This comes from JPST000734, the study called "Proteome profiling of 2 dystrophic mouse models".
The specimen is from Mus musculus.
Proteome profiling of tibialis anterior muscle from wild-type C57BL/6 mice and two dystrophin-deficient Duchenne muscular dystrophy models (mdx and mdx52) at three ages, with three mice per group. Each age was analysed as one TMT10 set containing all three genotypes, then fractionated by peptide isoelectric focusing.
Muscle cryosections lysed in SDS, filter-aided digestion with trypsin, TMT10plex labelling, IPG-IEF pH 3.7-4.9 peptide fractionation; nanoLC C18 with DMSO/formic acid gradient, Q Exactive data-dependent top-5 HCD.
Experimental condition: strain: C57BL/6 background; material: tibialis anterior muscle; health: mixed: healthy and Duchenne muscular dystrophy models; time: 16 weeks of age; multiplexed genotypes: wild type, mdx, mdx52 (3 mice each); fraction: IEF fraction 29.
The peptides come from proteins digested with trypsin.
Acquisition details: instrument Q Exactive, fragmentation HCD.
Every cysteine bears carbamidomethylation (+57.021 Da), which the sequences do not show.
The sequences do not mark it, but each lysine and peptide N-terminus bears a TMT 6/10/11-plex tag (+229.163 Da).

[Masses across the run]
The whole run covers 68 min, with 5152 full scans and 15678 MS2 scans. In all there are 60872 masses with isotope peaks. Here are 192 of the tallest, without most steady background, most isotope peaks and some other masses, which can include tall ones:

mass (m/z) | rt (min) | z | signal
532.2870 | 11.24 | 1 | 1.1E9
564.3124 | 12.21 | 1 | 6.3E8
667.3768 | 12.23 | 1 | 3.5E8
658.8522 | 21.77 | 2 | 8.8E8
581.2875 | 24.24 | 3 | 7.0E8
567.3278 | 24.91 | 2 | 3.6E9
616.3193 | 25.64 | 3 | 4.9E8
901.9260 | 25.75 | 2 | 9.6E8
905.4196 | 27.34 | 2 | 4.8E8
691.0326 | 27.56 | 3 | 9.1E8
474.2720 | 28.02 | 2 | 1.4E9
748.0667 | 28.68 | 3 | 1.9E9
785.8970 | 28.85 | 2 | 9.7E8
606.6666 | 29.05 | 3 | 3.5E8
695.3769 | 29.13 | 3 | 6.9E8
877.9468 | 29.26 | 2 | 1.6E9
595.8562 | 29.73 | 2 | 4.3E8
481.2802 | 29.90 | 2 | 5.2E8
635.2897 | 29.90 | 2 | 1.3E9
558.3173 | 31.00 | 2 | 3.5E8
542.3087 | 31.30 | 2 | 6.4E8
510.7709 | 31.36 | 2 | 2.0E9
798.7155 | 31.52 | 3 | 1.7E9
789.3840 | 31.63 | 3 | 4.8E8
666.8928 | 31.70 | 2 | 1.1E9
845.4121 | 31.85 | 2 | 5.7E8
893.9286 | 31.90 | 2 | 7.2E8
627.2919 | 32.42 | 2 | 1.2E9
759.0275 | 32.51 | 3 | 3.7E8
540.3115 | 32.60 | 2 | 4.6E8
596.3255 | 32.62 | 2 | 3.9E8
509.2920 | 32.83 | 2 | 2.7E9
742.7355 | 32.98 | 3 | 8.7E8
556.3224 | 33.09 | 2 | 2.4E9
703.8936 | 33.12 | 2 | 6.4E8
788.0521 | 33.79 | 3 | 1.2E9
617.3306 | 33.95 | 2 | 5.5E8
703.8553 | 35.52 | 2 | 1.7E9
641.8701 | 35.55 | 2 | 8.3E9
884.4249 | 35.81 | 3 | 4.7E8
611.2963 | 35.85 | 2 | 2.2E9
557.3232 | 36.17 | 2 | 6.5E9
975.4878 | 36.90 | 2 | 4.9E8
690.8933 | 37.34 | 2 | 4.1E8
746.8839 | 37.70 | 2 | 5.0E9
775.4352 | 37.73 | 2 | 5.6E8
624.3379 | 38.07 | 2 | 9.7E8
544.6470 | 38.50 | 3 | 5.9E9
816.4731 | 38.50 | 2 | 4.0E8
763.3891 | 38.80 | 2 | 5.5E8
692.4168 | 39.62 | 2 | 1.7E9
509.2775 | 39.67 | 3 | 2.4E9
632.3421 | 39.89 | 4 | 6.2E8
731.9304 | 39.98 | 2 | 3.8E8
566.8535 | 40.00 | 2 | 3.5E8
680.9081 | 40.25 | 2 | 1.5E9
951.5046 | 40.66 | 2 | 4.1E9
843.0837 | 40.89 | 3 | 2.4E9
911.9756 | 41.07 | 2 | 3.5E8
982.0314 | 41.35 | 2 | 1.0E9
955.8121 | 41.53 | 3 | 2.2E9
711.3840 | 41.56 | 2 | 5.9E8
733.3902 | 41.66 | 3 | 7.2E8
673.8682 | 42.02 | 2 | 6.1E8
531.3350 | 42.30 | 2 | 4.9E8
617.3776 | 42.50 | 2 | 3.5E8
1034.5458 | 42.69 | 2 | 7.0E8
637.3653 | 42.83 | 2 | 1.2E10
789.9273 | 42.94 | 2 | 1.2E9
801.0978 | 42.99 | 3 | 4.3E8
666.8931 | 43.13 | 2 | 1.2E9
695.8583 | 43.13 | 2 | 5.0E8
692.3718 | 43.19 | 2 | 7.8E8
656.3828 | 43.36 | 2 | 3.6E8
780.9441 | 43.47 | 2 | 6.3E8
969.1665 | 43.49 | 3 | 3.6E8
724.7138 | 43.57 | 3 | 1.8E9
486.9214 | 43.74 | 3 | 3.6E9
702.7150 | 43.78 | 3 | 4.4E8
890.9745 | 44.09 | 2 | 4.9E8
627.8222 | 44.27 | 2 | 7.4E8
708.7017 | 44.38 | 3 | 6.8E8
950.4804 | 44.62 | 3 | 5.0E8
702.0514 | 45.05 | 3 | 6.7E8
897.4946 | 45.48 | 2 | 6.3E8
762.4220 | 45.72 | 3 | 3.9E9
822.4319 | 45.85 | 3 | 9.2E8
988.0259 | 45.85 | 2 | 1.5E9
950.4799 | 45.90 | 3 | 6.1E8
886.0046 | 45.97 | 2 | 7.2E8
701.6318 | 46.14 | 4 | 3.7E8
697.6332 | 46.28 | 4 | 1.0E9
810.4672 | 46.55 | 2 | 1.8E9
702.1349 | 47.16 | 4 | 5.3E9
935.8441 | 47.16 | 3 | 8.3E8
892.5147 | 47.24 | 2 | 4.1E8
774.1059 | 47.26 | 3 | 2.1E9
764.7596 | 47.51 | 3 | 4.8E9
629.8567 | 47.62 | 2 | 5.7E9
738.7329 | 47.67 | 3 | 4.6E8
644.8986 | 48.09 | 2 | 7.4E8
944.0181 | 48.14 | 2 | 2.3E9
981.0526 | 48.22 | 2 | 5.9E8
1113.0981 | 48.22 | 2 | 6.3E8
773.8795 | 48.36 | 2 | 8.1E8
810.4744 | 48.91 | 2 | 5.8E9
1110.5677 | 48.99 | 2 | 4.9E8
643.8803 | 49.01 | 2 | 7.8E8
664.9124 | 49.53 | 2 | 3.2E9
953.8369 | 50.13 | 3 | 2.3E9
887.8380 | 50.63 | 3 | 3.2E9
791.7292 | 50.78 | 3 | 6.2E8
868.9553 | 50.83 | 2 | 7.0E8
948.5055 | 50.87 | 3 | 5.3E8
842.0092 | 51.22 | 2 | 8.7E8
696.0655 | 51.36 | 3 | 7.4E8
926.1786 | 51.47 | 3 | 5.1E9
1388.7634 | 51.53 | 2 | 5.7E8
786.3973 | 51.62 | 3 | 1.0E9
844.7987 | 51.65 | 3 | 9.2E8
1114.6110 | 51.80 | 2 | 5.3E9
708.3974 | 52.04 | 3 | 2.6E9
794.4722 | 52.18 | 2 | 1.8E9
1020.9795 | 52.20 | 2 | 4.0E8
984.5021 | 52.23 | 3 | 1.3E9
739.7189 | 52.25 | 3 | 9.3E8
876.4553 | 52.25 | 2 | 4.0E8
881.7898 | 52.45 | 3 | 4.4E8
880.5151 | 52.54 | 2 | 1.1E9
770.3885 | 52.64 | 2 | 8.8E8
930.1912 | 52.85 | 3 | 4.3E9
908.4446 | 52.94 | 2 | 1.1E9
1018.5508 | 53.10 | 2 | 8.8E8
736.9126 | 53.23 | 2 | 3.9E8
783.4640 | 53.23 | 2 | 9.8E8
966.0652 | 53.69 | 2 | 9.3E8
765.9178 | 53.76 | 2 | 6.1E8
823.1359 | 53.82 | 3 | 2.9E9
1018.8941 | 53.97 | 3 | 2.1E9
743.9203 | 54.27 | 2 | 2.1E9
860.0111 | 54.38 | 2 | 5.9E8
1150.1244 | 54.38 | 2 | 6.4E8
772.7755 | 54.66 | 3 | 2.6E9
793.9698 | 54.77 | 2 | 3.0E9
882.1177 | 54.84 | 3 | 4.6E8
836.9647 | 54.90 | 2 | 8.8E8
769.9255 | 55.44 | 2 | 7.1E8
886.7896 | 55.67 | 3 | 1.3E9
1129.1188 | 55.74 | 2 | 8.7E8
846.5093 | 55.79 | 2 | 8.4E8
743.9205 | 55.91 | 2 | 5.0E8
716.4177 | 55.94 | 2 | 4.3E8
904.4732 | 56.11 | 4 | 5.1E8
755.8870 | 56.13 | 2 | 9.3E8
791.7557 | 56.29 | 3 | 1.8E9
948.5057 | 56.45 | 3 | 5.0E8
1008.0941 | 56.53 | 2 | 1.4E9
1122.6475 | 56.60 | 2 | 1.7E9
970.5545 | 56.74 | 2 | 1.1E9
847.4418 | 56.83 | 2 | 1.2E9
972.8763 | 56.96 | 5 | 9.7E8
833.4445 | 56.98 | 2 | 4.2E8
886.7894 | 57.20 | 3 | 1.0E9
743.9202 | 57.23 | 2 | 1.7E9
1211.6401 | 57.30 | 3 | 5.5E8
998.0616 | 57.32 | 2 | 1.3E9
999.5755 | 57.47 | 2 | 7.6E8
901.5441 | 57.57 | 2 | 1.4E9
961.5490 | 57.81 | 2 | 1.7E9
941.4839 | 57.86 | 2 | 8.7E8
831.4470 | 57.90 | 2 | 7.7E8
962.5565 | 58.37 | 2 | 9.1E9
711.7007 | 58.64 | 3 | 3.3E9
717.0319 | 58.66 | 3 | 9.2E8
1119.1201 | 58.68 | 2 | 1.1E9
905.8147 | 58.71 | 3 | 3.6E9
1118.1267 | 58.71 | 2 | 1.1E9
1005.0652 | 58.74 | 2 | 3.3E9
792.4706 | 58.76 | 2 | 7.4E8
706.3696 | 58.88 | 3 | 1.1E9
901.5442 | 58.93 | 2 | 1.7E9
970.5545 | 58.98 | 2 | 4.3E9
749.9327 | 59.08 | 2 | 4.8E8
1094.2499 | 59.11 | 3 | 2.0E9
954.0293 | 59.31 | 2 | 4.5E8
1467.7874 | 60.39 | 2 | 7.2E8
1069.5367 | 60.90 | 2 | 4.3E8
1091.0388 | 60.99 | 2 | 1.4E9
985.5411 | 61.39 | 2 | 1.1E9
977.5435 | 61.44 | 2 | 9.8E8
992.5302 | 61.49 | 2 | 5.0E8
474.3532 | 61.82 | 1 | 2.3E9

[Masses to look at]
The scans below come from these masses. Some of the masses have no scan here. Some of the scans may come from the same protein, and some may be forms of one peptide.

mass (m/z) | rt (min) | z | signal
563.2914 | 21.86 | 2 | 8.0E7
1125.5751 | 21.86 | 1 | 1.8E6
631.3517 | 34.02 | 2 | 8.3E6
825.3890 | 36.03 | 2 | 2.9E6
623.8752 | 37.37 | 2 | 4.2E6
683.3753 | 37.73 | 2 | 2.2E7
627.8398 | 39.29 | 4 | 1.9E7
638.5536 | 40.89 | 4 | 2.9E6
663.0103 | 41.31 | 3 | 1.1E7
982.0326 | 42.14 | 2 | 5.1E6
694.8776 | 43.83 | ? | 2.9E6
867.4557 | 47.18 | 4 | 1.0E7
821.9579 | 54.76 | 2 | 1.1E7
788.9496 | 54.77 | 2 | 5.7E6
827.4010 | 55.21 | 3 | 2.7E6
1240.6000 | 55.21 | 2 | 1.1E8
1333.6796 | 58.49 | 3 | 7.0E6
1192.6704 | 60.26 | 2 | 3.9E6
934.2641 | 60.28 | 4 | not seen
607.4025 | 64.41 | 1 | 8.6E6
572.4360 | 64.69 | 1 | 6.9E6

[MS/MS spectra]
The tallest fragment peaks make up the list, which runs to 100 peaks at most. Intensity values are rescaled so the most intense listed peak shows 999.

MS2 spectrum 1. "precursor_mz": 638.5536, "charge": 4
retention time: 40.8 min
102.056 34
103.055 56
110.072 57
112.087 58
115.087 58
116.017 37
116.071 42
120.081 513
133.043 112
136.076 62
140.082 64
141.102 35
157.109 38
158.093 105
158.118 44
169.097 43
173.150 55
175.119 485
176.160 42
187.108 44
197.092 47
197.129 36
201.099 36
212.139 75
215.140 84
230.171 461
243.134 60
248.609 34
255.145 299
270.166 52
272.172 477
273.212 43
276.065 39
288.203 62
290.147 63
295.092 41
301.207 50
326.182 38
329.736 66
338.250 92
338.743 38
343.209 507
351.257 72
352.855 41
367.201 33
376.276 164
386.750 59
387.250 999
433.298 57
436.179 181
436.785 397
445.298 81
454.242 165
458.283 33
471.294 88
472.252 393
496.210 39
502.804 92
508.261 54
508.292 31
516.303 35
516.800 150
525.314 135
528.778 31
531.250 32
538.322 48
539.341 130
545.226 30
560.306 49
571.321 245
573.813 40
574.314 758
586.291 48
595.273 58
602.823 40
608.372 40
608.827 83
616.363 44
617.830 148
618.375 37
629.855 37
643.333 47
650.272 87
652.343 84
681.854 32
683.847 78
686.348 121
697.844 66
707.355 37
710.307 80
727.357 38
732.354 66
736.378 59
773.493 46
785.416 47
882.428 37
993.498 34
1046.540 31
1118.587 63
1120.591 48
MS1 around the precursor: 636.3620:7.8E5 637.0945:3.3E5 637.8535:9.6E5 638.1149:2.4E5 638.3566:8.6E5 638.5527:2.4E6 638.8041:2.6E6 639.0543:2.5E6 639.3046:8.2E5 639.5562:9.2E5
First choice: AKDVCDSCSFNVDVEAPR with an aluminium ion in place of three protons (+23.958 Da) (unlocalised)
Confidence: 0.90
Source protein: Myosin-binding protein C, fast-type (Mybpc2, Q5XKE0)
Ion assignments: {"Imm-R-NH3": 112.09, "Imm-F": 120.08, "Imm-C(cam)": 133.04, "internal AP-CO": 141.10, "y1-H2O": 157.11, "y1-NH3": 158.09, "internal AP": 169.10, "y1": 175.12, "intact tag": 230.17, "y4++": 248.61, "y2-NH3": 255.15, "y2": 272.17, "a1": 273.21, "internal CD": 276.07, "b1": 301.21, "y3-NH3": 326.18, "b2++": 329.74, "y3": 343.21, "b3++": 387.25, "b4++": 436.79, "y4": 496.21, "b5-NH3++": 508.29, "b5++": 516.80, "b6++": 574.31, "y5": 595.27, "b7-H2O++": 608.83, "b7++": 617.83, "y11-H2O++": 650.27, "b8++": 697.84, "y6": 710.31, "b9-H2O++": 732.35, "b3": 773.49}

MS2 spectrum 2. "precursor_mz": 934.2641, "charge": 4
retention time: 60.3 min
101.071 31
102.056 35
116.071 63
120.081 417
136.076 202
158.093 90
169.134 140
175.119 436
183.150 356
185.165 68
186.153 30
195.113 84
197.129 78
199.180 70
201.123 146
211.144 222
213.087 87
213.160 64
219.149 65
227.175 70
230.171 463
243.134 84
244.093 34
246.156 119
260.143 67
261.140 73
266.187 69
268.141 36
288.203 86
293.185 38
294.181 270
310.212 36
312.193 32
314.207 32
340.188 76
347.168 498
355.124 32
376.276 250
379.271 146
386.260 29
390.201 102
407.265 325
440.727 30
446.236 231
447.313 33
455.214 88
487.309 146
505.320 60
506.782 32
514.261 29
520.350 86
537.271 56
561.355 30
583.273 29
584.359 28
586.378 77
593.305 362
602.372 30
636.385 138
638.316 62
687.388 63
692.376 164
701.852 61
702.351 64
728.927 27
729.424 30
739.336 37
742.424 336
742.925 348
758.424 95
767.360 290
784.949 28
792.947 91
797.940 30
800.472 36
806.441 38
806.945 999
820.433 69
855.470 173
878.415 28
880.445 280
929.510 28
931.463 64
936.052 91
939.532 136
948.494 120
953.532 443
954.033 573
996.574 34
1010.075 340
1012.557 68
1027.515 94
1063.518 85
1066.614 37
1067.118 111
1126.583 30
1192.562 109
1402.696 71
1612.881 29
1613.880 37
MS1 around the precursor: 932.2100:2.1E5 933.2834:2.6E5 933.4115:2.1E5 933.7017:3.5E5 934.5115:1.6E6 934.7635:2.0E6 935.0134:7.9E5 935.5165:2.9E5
First choice: CFTELFVKEPPVLIVTPLEDQQVFVGDR
Confidence: 0.99
Source protein: Myosin-binding protein C, fast-type (Mybpc2, Q5XKE0)
Ion assignments: {"Imm-Q": 101.07, "Imm-E": 102.06, "Imm-F": 120.08, "y1-NH3": 158.09, "internal PV-CO": 169.13, "y1": 175.12, "internal PL-CO": 183.15, "internal VL-CO": 185.17, "internal PP": 195.11, "internal PV": 197.13, "internal LI-CO": 199.18, "internal VT": 201.12, "internal PL": 211.14, "internal VL": 213.16, "internal LI": 227.18, "intact tag": 230.17, "internal EL": 243.13, "internal DQ": 244.09, "internal PPV": 294.18, "internal PVL": 310.21, "internal TPL": 312.19, "internal IVT": 314.21, "internal PLE": 340.19, "y3": 347.17, "b1": 390.20, "internal PPVL": 407.27, "y4": 446.24, "internal PLED": 455.21, "internal KE": 487.31, "internal PPVLI": 520.35, "b2": 537.27, "internal PLEDQ": 583.27, "internal KEP": 584.36, "internal VKE": 586.38, "y5": 593.31, "b3": 638.32, "y6": 692.38, "y12++": 701.85, "y12++ M+1": 702.35, "b8++": 742.42, "b8++ M+1": 742.93, "b4": 767.36, "b9-H2O++": 797.94, "b9++": 806.95, "y7": 820.43, "b10++": 855.47, "b5": 880.45, "y8-NH3": 931.46, "y8": 948.49, "b12++": 953.53, "b12++ M+1": 954.03, "b13++": 1010.08, "b6": 1027.52, "y9": 1063.52, "b14++": 1066.61, "b7": 1126.58, "y10": 1192.56, "y12": 1402.70, "b9": 1612.88, "b9 M+1": 1613.88}

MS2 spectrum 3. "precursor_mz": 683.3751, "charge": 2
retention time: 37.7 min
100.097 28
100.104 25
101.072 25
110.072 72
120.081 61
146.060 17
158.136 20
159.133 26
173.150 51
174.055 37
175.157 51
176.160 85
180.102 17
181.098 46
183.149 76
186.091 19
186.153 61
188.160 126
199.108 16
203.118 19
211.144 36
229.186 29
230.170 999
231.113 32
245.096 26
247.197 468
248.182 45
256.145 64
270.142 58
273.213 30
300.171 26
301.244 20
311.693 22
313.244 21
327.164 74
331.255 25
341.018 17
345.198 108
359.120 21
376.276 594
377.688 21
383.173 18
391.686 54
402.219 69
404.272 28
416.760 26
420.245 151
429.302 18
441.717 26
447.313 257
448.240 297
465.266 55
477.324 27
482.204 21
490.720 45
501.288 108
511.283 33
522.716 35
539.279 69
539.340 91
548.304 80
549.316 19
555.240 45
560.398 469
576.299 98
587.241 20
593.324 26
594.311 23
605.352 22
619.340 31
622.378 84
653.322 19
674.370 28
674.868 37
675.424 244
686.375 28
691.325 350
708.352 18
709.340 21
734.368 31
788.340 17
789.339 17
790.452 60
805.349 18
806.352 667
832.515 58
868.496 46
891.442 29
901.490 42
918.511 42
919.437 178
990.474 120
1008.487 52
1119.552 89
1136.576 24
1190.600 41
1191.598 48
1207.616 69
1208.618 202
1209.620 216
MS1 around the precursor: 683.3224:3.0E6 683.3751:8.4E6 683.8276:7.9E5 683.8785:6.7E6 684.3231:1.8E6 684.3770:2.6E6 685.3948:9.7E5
First choice: W(diox)QDDLAK
Confidence: 0.90
Source protein: LIM domain only 7 (Lmo7, A0AAQ4VMW3)
Ion assignments: {"Imm-Q": 101.07, "intact tag": 230.17, "internal QDD": 359.12, "y1": 376.28, "a1": 420.25, "y2-H2O": 429.30, "y2": 447.31, "b1": 448.24, "a2": 548.30, "y3": 560.40, "b2": 576.30, "p-H2O++": 674.37, "p-NH3++": 674.87, "y4": 675.42, "b3": 691.33, "b4-H2O": 788.34, "b4-H2O M+1": 789.34, "y5": 790.45, "b4": 806.35, "a5": 891.44, "y6-NH3": 901.49, "y6": 918.51, "b5": 919.44, "b6": 990.47}

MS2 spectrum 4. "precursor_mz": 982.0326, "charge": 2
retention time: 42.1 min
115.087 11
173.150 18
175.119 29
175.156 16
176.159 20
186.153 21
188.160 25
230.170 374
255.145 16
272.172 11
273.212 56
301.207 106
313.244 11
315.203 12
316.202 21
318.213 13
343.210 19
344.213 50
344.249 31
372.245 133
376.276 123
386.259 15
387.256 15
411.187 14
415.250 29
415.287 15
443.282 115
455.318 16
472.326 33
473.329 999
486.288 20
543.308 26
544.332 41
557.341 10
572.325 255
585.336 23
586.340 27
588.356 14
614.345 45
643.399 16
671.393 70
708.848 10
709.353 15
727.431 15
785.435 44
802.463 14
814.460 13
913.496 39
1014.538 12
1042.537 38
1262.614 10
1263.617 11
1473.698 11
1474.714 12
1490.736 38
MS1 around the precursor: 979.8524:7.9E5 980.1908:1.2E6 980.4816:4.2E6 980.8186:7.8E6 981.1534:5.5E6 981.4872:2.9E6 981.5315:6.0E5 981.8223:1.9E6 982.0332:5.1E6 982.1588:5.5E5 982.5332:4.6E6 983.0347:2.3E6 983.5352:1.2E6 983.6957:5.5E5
First choice: AAAEVNQEYGLDPK
Confidence: 0.99
Source protein: Fumarate hydratase, mitochondrial (Fh, P97807)
Ion assignments: {"intact tag": 230.17, "a1": 273.21, "b1": 301.21, "a2": 344.25, "b2": 372.25, "y1": 376.28, "a3": 415.29, "b3": 443.28, "y2-H2O": 455.32, "y2": 473.33, "a4": 544.33, "b4": 572.33, "y3": 588.36, "a5": 643.40, "b5": 671.39, "b6": 785.44, "b7": 913.50, "a8": 1014.54, "b8": 1042.54, "b10": 1262.61, "b10 M+1": 1263.62, "b12-NH3": 1473.70, "b12": 1490.74}
Likely interfering peptide: NAAGAISPPSEPSDAITCRDDLEAPR, charge 3, m/z 980.48; its peaks: y1 175.12, y2 272.17, y3 343.21, b2 415.25, b3 486.29, b4 543.31, y5 585.34, b5 614.35, b6 727.43, b7 814.46

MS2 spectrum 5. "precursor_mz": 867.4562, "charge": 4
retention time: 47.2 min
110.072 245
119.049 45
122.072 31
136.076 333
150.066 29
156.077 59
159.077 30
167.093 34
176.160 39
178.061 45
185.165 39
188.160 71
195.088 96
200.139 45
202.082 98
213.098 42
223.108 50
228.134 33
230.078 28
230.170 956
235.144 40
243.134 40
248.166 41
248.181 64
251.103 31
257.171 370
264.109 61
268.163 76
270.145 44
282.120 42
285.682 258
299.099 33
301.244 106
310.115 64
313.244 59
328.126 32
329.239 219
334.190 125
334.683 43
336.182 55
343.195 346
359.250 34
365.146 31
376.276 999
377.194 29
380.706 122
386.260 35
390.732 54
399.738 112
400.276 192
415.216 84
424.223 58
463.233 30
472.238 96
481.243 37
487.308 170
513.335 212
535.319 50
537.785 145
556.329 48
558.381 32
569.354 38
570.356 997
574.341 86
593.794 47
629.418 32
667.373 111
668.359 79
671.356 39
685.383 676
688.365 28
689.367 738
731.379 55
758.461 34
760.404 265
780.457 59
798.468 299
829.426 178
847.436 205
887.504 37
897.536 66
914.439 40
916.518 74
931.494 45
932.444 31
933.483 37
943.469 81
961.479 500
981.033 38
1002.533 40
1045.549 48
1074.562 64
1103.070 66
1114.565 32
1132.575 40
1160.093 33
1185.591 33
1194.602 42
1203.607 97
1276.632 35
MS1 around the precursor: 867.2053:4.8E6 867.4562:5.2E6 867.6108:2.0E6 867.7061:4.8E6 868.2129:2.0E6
First choice: VASSDASNIEASIKEEDNSYVIN(deam)GHK isolated at M+1
Confidence: 0.90
Source protein: Acyl-Coenzyme A dehydrogenase family, member 12 (Acad12, D3Z7X0)
Ion assignments: {"Imm-H": 110.07, "Imm-Y": 136.08, "internal AS": 159.08, "internal GH-CO": 167.09, "internal GH": 195.09, "internal NI-CO": 200.14, "internal SN": 202.08, "internal SY-CO": 223.11, "internal NI": 228.13, "internal DN": 230.08, "intact tag": 230.17, "internal IE": 243.13, "internal SY": 251.10, "y2++": 257.17, "y3++": 285.68, "a1": 301.24, "internal N(deam)GH": 310.12, "b1": 329.24, "y4-NH3++": 334.68, "y4++": 343.20, "y1-NH3": 359.25, "internal NSY": 365.15, "y1": 376.28, "y5++": 399.74, "b2": 400.28, "b3": 487.31, "y2": 513.34, "b4-H2O": 556.33, "internal SIK": 558.38, "y3": 570.36, "b4": 574.34, "internal ASIK": 629.42, "y4-H2O": 667.37, "y4-NH3": 668.36, "b5-H2O": 671.36, "y4": 685.38, "b5": 689.37, "internal KEED": 731.38, "b6": 760.40, "y5": 798.47, "b7-H2O": 829.43, "b7": 847.44, "y6": 897.54, "b14++": 916.52, "a8": 933.48, "b8-H2O": 943.47, "b8": 961.48, "b15++": 981.03, "b16++": 1045.55, "b9": 1074.56, "b17++": 1103.07, "b18++": 1160.09, "b10-H2O": 1185.59, "b19-H2O++": 1194.60, "b10": 1203.61, "b20-NH3++": 1276.63}

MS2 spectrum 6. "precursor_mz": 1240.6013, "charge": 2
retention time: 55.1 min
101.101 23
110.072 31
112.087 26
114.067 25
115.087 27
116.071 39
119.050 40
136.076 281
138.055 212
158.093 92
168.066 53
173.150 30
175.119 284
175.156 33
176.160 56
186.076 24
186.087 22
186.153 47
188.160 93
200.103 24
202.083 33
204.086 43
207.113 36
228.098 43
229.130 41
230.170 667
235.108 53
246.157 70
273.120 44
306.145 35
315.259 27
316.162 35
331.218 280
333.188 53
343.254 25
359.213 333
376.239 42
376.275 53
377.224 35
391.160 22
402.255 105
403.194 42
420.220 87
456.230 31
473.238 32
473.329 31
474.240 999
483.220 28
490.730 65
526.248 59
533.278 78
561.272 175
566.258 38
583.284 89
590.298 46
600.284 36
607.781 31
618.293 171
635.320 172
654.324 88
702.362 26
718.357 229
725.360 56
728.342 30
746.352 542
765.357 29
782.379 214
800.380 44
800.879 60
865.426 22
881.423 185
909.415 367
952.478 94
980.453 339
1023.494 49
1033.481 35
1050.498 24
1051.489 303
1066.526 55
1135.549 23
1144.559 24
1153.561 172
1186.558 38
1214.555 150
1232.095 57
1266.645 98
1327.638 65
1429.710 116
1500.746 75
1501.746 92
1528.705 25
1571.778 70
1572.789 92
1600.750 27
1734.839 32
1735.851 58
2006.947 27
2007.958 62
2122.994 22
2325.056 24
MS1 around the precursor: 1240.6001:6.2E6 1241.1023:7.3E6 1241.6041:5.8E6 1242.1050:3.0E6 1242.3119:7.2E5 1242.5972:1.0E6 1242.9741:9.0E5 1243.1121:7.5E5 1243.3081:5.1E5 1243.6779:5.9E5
First choice: EDSGQYAAYISNAVGAAYSSAR
Confidence: 0.99
Source protein: Obscurin (Obscn, A2AAJ9)
Ion assignments: {"Imm-R-NH3": 112.09, "Imm-Y": 136.08, "y1-NH3": 158.09, "y1": 175.12, "internal GQ": 186.09, "internal GAA": 200.10, "internal SN": 202.08, "internal YA-CO": 207.11, "y2-NH3": 229.13, "intact tag": 230.17, "internal YA": 235.11, "y2": 246.16, "internal SGQ": 273.12, "internal YAA": 306.15, "y3-NH3": 316.16, "a1": 331.22, "y3": 333.19, "b1": 359.21, "y4-NH3": 403.19, "y4": 420.22, "b2-H2O": 456.23, "b2": 474.24, "a3": 533.28, "b3": 561.27, "y5-NH3": 566.26, "y5": 583.28, "a4": 590.30, "b4-H2O": 600.28, "b4": 618.29, "y6": 654.32, "a5": 718.36, "y7": 725.36, "b5-H2O": 728.34, "b5": 746.35, "y8-NH3": 765.36, "y8": 782.38, "a6": 881.42, "b6": 909.42, "y10": 952.48, "b7": 980.45, "a8": 1023.49, "b8-H2O": 1033.48, "b8": 1051.49, "y11": 1066.53, "y12-H2O": 1135.55, "y12": 1153.56, "a9": 1186.56, "b9": 1214.56, "p-NH3++": 1232.10, "y13": 1266.65, "b10": 1327.64, "y14": 1429.71, "y15": 1500.75, "y15 M+1": 1501.75, "b12": 1528.71, "y16": 1571.78, "y16 M+1": 1572.79, "y17": 1734.84, "y17 M+1": 1735.85, "y20": 2006.95, "y20 M+1": 2007.96}

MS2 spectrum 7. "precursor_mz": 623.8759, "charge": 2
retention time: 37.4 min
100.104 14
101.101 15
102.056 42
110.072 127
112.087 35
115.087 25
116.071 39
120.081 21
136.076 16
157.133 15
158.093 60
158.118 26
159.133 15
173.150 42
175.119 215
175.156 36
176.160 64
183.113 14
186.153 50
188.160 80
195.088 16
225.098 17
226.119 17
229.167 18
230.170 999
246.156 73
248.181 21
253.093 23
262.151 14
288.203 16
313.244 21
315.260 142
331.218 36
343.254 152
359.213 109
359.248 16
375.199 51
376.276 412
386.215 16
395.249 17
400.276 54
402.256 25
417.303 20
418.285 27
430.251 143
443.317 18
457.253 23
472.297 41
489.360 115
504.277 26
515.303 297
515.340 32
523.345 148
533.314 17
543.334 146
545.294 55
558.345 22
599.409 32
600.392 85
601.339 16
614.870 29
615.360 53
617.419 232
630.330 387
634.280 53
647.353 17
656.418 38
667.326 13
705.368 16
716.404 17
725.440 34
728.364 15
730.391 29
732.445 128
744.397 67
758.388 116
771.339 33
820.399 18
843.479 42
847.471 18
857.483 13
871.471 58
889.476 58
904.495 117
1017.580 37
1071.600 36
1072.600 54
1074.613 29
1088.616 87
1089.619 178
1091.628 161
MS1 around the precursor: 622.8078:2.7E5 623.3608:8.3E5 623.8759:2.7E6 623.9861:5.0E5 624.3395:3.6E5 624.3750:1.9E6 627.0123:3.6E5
First choice: LGDDQLK
Confidence: 0.85
Close rivals: IGDDQIK (0.15)
Source protein: Acyl-Coenzyme A dehydrogenase family, member 12 (Acad12, D3Z7X0)
Ion assignments (best match): {"intact tag": 230.17, "a1": 315.26, "b1": 343.25, "y1-NH3": 359.25, "y1": 376.28, "b2": 400.28, "y2": 489.36, "b3": 515.30, "y3-H2O": 599.41, "y3-NH3": 600.39, "p-H2O++": 614.87, "p-NH3++": 615.36, "y3": 617.42, "b4": 630.33, "a5": 730.39, "y4": 732.45, "b5": 758.39, "a6": 843.48, "y5": 847.47, "b6": 871.47, "y6": 904.50}

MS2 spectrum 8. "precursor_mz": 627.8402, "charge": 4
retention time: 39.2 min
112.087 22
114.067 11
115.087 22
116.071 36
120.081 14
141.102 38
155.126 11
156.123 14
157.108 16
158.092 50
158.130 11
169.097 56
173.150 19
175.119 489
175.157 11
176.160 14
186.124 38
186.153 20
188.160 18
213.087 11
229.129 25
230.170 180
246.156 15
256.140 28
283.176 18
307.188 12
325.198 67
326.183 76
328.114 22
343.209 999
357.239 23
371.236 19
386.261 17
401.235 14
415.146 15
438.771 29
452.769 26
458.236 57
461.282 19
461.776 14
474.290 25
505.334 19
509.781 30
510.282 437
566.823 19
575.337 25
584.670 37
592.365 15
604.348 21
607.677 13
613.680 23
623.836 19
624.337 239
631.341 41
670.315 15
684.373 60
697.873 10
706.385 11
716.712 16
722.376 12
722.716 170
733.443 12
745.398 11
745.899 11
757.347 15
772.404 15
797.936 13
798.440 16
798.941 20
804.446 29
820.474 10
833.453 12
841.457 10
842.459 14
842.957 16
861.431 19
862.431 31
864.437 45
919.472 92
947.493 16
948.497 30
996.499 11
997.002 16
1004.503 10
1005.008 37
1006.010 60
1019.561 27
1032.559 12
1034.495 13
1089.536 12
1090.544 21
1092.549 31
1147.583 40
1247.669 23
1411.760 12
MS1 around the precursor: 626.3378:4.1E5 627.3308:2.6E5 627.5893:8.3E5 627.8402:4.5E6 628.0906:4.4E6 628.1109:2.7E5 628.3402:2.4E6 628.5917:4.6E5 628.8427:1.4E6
First choice: unassigned

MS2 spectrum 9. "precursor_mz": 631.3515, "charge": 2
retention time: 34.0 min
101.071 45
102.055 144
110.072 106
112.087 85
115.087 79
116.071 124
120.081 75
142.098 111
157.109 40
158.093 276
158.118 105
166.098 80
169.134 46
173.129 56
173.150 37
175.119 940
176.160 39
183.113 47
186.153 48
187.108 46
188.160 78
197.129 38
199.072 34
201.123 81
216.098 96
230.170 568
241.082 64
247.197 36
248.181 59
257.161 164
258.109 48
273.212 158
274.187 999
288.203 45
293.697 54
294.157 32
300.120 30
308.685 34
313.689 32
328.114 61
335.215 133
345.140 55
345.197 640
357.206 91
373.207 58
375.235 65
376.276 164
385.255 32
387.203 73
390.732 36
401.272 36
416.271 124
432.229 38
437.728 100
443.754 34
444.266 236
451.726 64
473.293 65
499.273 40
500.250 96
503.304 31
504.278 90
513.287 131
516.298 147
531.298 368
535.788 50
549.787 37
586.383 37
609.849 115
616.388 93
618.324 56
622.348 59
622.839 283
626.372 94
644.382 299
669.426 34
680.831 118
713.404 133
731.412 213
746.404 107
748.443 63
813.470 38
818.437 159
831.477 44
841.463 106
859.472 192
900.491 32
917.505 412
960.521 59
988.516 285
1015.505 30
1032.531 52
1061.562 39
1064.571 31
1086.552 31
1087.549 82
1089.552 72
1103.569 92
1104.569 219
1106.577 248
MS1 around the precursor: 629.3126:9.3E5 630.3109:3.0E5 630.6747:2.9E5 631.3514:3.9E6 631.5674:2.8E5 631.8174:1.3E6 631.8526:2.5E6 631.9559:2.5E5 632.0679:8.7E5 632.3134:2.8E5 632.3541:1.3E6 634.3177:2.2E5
First choice: DVSLSQEVR
Confidence: 0.99
Source protein: 5-taurinomethyluridine-[tRNA] synthase subunit MTO1, mitochondrial (Mto1, Q923Z3)
Ion assignments: {"Imm-Q": 101.07, "Imm-E": 102.06, "Imm-R-NH3": 112.09, "y1-H2O": 157.11, "y1-NH3": 158.09, "internal SL-CO": 173.13, "y1": 175.12, "internal SL-H2O": 183.11, "internal VS": 187.11, "internal SL": 201.12, "internal SQ": 216.10, "intact tag": 230.17, "y2-NH3": 257.16, "internal QE": 258.11, "y2": 274.19, "internal SQE": 345.14, "b1": 345.20, "a2": 416.27, "b2": 444.27, "a3": 503.30, "b3-H2O": 513.29, "b3": 531.30, "a4": 616.39, "y5": 618.32, "p-H2O++": 622.35, "p-NH3++": 622.84, "b4-H2O": 626.37, "b4": 644.38, "b5-H2O": 713.40, "b5": 731.41, "y7": 818.44, "a6": 831.48, "b6-H2O": 841.46, "b6": 859.47, "y8": 917.51, "a7": 960.52, "b7": 988.52}

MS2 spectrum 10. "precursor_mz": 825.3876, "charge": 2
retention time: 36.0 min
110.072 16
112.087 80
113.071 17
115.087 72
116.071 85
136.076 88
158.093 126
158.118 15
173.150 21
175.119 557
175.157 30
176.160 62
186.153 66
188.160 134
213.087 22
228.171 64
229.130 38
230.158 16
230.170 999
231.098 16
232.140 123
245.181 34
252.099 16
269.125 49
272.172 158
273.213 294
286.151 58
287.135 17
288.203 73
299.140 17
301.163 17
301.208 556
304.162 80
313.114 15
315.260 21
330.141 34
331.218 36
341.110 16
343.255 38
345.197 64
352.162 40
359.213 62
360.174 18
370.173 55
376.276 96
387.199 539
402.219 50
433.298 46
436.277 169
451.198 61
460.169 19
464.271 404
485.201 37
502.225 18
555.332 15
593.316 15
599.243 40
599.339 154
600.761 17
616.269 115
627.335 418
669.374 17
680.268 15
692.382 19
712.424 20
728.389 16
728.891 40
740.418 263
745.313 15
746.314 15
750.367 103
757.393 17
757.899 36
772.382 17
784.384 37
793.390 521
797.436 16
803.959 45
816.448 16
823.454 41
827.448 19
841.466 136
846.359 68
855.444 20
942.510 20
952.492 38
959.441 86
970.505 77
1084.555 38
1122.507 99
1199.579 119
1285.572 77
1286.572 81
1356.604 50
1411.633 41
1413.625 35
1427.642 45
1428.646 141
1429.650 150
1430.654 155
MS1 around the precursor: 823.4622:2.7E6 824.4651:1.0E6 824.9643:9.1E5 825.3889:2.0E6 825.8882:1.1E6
First choice: AYYLTENDM(ox)ER
Confidence: 0.99
Source protein: Syndetin (Vps50, Q8CI71)
Ion assignments: {"Imm-R-NH3": 112.09, "Imm-Y": 136.08, "y1-NH3": 158.09, "y1": 175.12, "intact tag": 230.17, "a1": 273.21, "y2-H2O": 286.15, "y2-NH3": 287.14, "b1": 301.21, "y2": 304.16, "y3-CH4SO": 387.20, "a2": 436.28, "y3": 451.20, "internal TEND": 460.17, "b2": 464.27, "y4-CH4SO": 502.23, "a3": 599.34, "y5-CH4SO": 616.27, "b3": 627.34, "y5": 680.27, "a4": 712.42, "b4": 740.42, "y6-CH4SO": 745.31, "p-CH4SO++": 793.39, "b5-H2O": 823.45, "b5": 841.47, "y7-CH4SO": 846.36, "a6": 942.51, "b6-H2O": 952.49, "y8-CH4SO": 959.44, "b6": 970.51, "b7": 1084.56, "y9-CH4SO": 1122.51, "b8": 1199.58, "y10-CH4SO": 1285.57, "y10-CH4SO M+1": 1286.57}

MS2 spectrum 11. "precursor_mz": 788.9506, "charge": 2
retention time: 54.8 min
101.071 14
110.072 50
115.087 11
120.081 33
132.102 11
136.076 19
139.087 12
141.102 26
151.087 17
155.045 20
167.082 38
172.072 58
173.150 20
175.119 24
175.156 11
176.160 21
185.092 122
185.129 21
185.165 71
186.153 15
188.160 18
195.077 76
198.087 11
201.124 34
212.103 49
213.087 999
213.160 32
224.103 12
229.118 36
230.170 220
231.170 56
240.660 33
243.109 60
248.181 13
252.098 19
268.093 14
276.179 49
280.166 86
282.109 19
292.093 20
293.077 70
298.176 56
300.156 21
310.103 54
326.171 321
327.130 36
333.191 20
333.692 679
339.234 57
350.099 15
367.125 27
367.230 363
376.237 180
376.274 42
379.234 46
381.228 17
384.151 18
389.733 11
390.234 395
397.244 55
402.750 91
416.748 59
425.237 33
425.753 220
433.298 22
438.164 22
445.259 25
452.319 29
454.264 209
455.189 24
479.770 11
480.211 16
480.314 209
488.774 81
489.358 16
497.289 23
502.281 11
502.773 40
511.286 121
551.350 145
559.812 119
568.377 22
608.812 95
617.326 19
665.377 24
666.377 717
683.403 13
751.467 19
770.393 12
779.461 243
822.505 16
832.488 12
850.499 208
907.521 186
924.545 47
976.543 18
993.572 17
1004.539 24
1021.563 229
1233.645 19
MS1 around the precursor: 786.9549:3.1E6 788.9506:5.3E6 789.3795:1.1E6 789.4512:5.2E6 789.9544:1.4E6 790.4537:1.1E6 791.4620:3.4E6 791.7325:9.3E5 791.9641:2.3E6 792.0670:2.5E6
First choice: HIADLAGNPDLVL
Confidence: 0.99
Source protein: Beta-enolase (Eno3, P21550)
Ion assignments: {"Imm-H": 110.07, "y1": 132.10, "internal GN": 172.07, "internal PD-CO": 185.09, "internal IA": 185.13, "internal DL-CO": 201.12, "internal NP": 212.10, "internal PD": 213.09, "y2-H2O": 213.16, "internal DL": 229.12, "intact tag": 230.17, "y2": 231.17, "internal AGN": 243.11, "internal IAD": 300.16, "internal PDL": 326.17, "internal NPD": 327.13, "a1": 339.23, "b1": 367.23, "internal GNPD": 384.15, "b6-H2O++": 416.75, "internal PDLV": 425.24, "b6++": 425.75, "b7-H2O++": 445.26, "a2": 452.32, "b7++": 454.26, "b2": 480.31, "b8-H2O++": 502.28, "b8-NH3++": 502.77, "b8++": 511.29, "b3": 551.35, "b9++": 559.81, "b10-NH3++": 608.81, "b10++": 617.33, "b4": 666.38, "a5": 751.47, "b5": 779.46, "a6": 822.51, "b6-H2O": 832.49, "b6": 850.50, "b7": 907.52, "a8": 993.57, "b8-NH3": 1004.54, "b8": 1021.56, "b10": 1233.65}

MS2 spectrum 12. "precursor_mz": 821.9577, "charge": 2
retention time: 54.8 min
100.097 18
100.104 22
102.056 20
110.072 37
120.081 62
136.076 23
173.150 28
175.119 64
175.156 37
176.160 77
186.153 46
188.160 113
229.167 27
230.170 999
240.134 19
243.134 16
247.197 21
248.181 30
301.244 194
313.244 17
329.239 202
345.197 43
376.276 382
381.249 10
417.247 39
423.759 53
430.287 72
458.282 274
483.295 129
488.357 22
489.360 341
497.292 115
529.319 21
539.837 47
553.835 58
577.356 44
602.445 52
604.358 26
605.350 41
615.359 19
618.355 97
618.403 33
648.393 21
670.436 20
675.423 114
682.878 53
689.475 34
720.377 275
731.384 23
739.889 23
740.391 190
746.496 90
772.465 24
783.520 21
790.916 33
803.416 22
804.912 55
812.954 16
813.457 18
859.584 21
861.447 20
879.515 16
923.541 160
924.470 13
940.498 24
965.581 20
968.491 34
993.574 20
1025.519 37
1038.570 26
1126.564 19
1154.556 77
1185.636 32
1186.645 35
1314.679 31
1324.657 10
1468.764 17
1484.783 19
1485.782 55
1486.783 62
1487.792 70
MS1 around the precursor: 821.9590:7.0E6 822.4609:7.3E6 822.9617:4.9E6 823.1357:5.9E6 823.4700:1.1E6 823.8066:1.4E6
First choice: VEFDTFGELK
Confidence: 0.99
Source protein: Fumarate hydratase, mitochondrial (Fh, P97807)
Ion assignments: {"Imm-E": 102.06, "Imm-F": 120.08, "intact tag": 230.17, "internal EL": 243.13, "a1": 301.24, "b1": 329.24, "y1": 376.28, "a2": 430.29, "b2": 458.28, "y2": 489.36, "a3": 577.36, "b3": 605.35, "y3": 618.40, "y4": 675.42, "b4": 720.38, "b5-H2O": 803.42, "p-H2O++": 812.95, "p-H2O++ M+1": 813.46, "y6": 923.54, "a6": 940.50, "b6": 968.49, "b7": 1025.52, "y7": 1038.57, "a8": 1126.56, "b8": 1154.56, "y8": 1185.64, "y8 M+1": 1186.65, "y9": 1314.68}

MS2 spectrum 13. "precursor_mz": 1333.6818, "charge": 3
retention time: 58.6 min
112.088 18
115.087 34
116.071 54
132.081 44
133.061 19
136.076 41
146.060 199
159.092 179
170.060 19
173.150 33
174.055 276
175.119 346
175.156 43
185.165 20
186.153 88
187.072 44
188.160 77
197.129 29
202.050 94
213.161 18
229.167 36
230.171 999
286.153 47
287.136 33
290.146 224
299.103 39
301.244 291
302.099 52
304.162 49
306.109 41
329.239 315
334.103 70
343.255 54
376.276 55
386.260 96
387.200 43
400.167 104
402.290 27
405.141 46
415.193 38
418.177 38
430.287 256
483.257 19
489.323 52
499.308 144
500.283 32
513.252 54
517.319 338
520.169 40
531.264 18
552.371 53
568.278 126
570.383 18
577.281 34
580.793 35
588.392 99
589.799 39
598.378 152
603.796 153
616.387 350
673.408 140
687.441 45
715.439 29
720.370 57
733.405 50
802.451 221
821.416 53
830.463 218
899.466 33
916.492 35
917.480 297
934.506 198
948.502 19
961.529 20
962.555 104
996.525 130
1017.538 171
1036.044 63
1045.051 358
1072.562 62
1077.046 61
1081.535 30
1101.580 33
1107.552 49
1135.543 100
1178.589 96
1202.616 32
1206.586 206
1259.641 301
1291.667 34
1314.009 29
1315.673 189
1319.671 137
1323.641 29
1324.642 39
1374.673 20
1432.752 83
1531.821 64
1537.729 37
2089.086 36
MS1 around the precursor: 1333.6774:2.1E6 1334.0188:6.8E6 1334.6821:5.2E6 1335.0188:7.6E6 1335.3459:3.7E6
First choice: VTSVGEDW(diox)AILVWEPPKYDGGQP(ox)VTGYLMER
Confidence: 0.65
Close rivals: VTSVGEDW(diox)AILVWEPPKYDGGQPVTGYLM(ox)ER (0.25)
Source protein: Myosin-binding protein C, fast-type (Mybpc2, Q5XKE0)
Ion assignments (best match): {"Imm-R-NH3": 112.09, "Imm-Y": 136.08, "Imm-W": 159.09, "y1": 175.12, "intact tag": 230.17, "y2-H2O": 286.15, "y2-NH3": 287.14, "a1": 301.24, "internal GED": 302.10, "y2": 304.16, "b1": 329.24, "a2": 402.29, "internal DW(diox)A": 405.14, "y3-NH3": 418.18, "b2": 430.29, "a3": 489.32, "b3-H2O": 499.31, "b3": 517.32, "internal GEDW(diox)": 520.17, "y4-NH3": 531.26, "internal PPK": 552.37, "a4": 588.39, "b4-H2O": 598.38, "b4": 616.39, "b5": 673.41, "internal PPKY": 715.44, "internal PKYD": 733.41, "b6": 802.45, "internal PPKYD": 830.46, "b7-H2O": 899.47, "b7": 917.48, "y17++": 1077.05, "y9": 1081.54, "a8": 1107.55, "b8": 1135.54, "a9": 1178.59, "b9": 1206.59, "a10": 1291.67, "b10": 1319.67, "y12": 1323.64, "y12 M+1": 1324.64, "b11": 1432.75, "b12": 1531.82}

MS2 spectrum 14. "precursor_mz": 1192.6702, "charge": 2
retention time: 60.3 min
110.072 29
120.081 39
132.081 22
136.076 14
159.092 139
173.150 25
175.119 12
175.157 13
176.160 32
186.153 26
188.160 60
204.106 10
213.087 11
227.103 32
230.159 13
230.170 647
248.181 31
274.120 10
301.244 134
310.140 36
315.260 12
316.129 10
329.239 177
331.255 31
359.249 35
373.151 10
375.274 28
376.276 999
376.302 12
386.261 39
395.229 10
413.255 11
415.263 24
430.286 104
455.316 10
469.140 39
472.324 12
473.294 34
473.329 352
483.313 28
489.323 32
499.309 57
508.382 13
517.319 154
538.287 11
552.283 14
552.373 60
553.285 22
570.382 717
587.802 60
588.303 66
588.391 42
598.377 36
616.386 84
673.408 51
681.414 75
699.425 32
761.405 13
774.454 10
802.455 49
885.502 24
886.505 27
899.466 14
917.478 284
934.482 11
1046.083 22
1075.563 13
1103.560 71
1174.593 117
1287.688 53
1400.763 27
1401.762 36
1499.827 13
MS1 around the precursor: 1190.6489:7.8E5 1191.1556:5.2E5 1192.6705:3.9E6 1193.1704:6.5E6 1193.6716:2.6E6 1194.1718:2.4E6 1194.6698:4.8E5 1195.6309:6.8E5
First choice: VTSVGEDWAILVWEPPK
Confidence: 0.99
Source protein: Myosin-binding protein C, fast-type (Mybpc2, Q5XKE0)
Ion assignments: {"Imm-W": 159.09, "internal EP": 227.10, "intact tag": 230.17, "a1": 301.24, "internal WE": 316.13, "b1": 329.24, "y1-NH3": 359.25, "internal DWA": 373.15, "y1": 376.28, "b2": 430.29, "y2-H2O": 455.32, "y2": 473.33, "a3": 489.32, "b3-H2O": 499.31, "b3": 517.32, "y3-H2O": 552.37, "y3": 570.38, "a4": 588.39, "b4-H2O": 598.38, "b4": 616.39, "b5": 673.41, "y4-H2O": 681.41, "y4": 699.43, "a6": 774.45, "b6": 802.46, "y5": 885.50, "y5 M+1": 886.51, "b7-H2O": 899.47, "b7": 917.48, "a8": 1075.56, "b8": 1103.56, "b9": 1174.59, "b10": 1287.69, "b11": 1400.76, "b11 M+1": 1401.76, "b12": 1499.83}

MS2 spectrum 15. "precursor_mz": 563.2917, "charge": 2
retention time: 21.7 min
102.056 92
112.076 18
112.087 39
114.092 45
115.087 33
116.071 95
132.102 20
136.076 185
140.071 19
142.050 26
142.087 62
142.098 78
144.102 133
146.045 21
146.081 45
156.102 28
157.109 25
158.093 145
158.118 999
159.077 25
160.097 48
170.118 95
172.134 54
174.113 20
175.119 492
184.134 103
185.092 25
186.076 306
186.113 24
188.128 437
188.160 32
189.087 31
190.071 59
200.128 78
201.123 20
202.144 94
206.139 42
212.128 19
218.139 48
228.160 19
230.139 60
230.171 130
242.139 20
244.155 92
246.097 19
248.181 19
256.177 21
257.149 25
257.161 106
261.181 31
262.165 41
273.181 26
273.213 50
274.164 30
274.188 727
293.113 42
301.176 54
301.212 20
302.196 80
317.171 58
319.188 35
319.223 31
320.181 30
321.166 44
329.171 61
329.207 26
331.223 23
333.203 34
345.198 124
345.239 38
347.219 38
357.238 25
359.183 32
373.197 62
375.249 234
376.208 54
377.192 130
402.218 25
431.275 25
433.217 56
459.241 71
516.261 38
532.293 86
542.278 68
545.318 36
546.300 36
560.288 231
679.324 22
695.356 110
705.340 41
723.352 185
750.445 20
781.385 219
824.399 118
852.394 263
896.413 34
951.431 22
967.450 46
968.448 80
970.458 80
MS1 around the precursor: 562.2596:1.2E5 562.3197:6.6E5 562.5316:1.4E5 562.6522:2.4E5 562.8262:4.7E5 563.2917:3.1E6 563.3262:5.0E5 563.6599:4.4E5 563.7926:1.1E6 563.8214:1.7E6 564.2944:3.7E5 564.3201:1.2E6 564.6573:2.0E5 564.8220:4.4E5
First choice: DGGTYEVR
Confidence: 0.99
Source protein: Obscurin (Obscn, A2AAJ9)
Ion assignments: {"Imm-E": 102.06, "Imm-R-NH3": 112.09, "Imm-Y": 136.08, "y1-H2O": 157.11, "y1-NH3": 158.09, "y1": 175.12, "intact tag": 230.17, "y2-H2O": 256.18, "y2-NH3": 257.16, "y2": 274.19, "b1": 345.20, "b2": 402.22, "b3": 459.24, "a4": 532.29, "b4-H2O": 542.28, "b4": 560.29, "a5": 695.36, "b5-H2O": 705.34, "b5": 723.35, "y7": 781.39, "a6": 824.40, "b6": 852.39}

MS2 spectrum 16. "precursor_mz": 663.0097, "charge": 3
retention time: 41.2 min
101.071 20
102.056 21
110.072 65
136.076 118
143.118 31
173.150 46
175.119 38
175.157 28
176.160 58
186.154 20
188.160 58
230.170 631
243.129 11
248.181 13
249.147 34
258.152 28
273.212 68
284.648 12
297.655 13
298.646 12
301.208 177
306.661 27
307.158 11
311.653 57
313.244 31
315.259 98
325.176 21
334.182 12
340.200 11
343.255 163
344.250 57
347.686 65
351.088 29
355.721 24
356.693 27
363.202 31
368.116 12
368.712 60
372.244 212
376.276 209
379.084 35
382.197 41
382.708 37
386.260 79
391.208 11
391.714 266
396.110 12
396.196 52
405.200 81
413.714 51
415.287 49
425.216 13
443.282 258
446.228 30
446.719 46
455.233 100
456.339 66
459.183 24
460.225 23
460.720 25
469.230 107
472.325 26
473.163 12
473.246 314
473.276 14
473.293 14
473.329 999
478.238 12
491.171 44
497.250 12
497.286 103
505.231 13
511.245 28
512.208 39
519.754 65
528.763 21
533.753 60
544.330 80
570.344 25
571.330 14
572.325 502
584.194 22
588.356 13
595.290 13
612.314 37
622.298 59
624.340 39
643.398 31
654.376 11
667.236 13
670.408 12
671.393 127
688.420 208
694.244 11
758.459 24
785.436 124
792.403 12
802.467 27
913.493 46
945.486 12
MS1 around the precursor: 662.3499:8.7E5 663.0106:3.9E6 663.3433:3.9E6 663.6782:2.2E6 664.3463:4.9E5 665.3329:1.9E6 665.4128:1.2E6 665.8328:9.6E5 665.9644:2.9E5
Compared with scan 4, this peptide measures about 23.96 Da heavier. Recurring here: scan 4's b2, b3, b4, b5, b6, b7, y1 and y2. Moved by the same mass: that scan's y3 to 612.31.
First choice: AAAEVNQEYGLDPK with an aluminium ion in place of three protons (+23.958 Da) (unlocalised)
Confidence: 0.90
Source protein: Fumarate hydratase, mitochondrial (Fh, P97807)
Ion assignments: {"Imm-Q": 101.07, "Imm-E": 102.06, "Imm-Y": 136.08, "intact tag": 230.17, "a1": 273.21, "y3-H2O++": 297.66, "b1": 301.21, "y3++": 306.66, "a2": 344.25, "y4++": 363.20, "b2": 372.24, "y1": 376.28, "y5-H2O++": 382.71, "y5++": 391.71, "a3": 415.29, "b3": 443.28, "internal YGLD(al)": 473.16, "y6++": 473.25, "y2": 473.33, "y7-H2O++": 528.76, "a4": 544.33, "b4": 572.33, "y3-NH3": 595.29, "y3": 612.31, "a5": 643.40, "b5": 671.39, "b6": 785.44, "b7": 913.49, "y6": 945.49}

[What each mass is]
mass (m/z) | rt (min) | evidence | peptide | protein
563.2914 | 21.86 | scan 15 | DGGTYEVR | Obscn
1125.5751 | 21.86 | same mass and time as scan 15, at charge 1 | DGGTYEVR | Obscn
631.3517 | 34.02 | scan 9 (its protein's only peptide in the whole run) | DVSLSQEVR | Mto1 (rests on one peptide)
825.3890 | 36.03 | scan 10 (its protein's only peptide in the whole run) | AYYLTENDM(ox)ER | Vps50 (rests on one peptide)
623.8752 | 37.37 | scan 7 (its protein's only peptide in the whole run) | LGDDQLK | Acad12 (rests on one peptide)
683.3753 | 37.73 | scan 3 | W(diox)QDDLAK | Lmo7
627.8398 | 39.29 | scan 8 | unknown | -
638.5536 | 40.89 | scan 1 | AKDVCDSCSFNVDVEAPR with an aluminium ion in place of three protons (+23.958 Da) (unlocalised) | Mybpc2
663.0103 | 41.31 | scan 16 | AAAEVNQEYGLDPK plus an aluminium ion in place of three protons (+23.958 Da), site not determined | Fh
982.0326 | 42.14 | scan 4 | AAAEVNQEYGLDPK | Fh
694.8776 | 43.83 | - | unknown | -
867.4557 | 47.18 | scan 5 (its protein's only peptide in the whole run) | VASSDASNIEASIKEEDNSYVIN(deam)GHK isolated at M+1 | Acad12 (rests on one peptide)
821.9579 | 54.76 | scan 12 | VEFDTFGELK | Fh
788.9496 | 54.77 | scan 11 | HIADLAGNPDLVL | Eno3
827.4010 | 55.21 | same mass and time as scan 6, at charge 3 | EDSGQYAAYISNAVGAAYSSAR | Obscn
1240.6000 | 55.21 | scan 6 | EDSGQYAAYISNAVGAAYSSAR | Obscn
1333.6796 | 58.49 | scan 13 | VTSVGEDW(diox)AILVWEPPKYDGGQP(ox)VTGYLMER (site uncertain) | Mybpc2
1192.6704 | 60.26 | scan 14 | VTSVGEDWAILVWEPPK | Mybpc2
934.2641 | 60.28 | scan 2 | CFTELFVKEPPVLIVTPLEDQQVFVGDR | Mybpc2
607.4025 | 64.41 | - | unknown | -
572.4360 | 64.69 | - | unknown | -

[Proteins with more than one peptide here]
- Scans 1, 2, 13 and 14: 4 peptides of Myosin-binding protein C, fast-type (Mybpc2, Q5XKE0). These scans cover residues 136-153, 330-357 and 642-672 of its 1136 residues.
- Scans 4, 12 and 16: 2 peptides of Fumarate hydratase, mitochondrial (Fh, P97807). These scans cover residues 49-58 and 99-112 of its 507 residues.
- Scans 5 and 7: 2 peptides of Acyl-Coenzyme A dehydrogenase family, member 12 (Acad12, D3Z7X0). These scans cover residues 290-315 and 529-535 of its 555 residues.
- Scans 6 and 15: 2 peptides of Obscurin (Obscn, A2AAJ9). These scans cover residues 177-184 and 6275-6296 of its 8886 residues.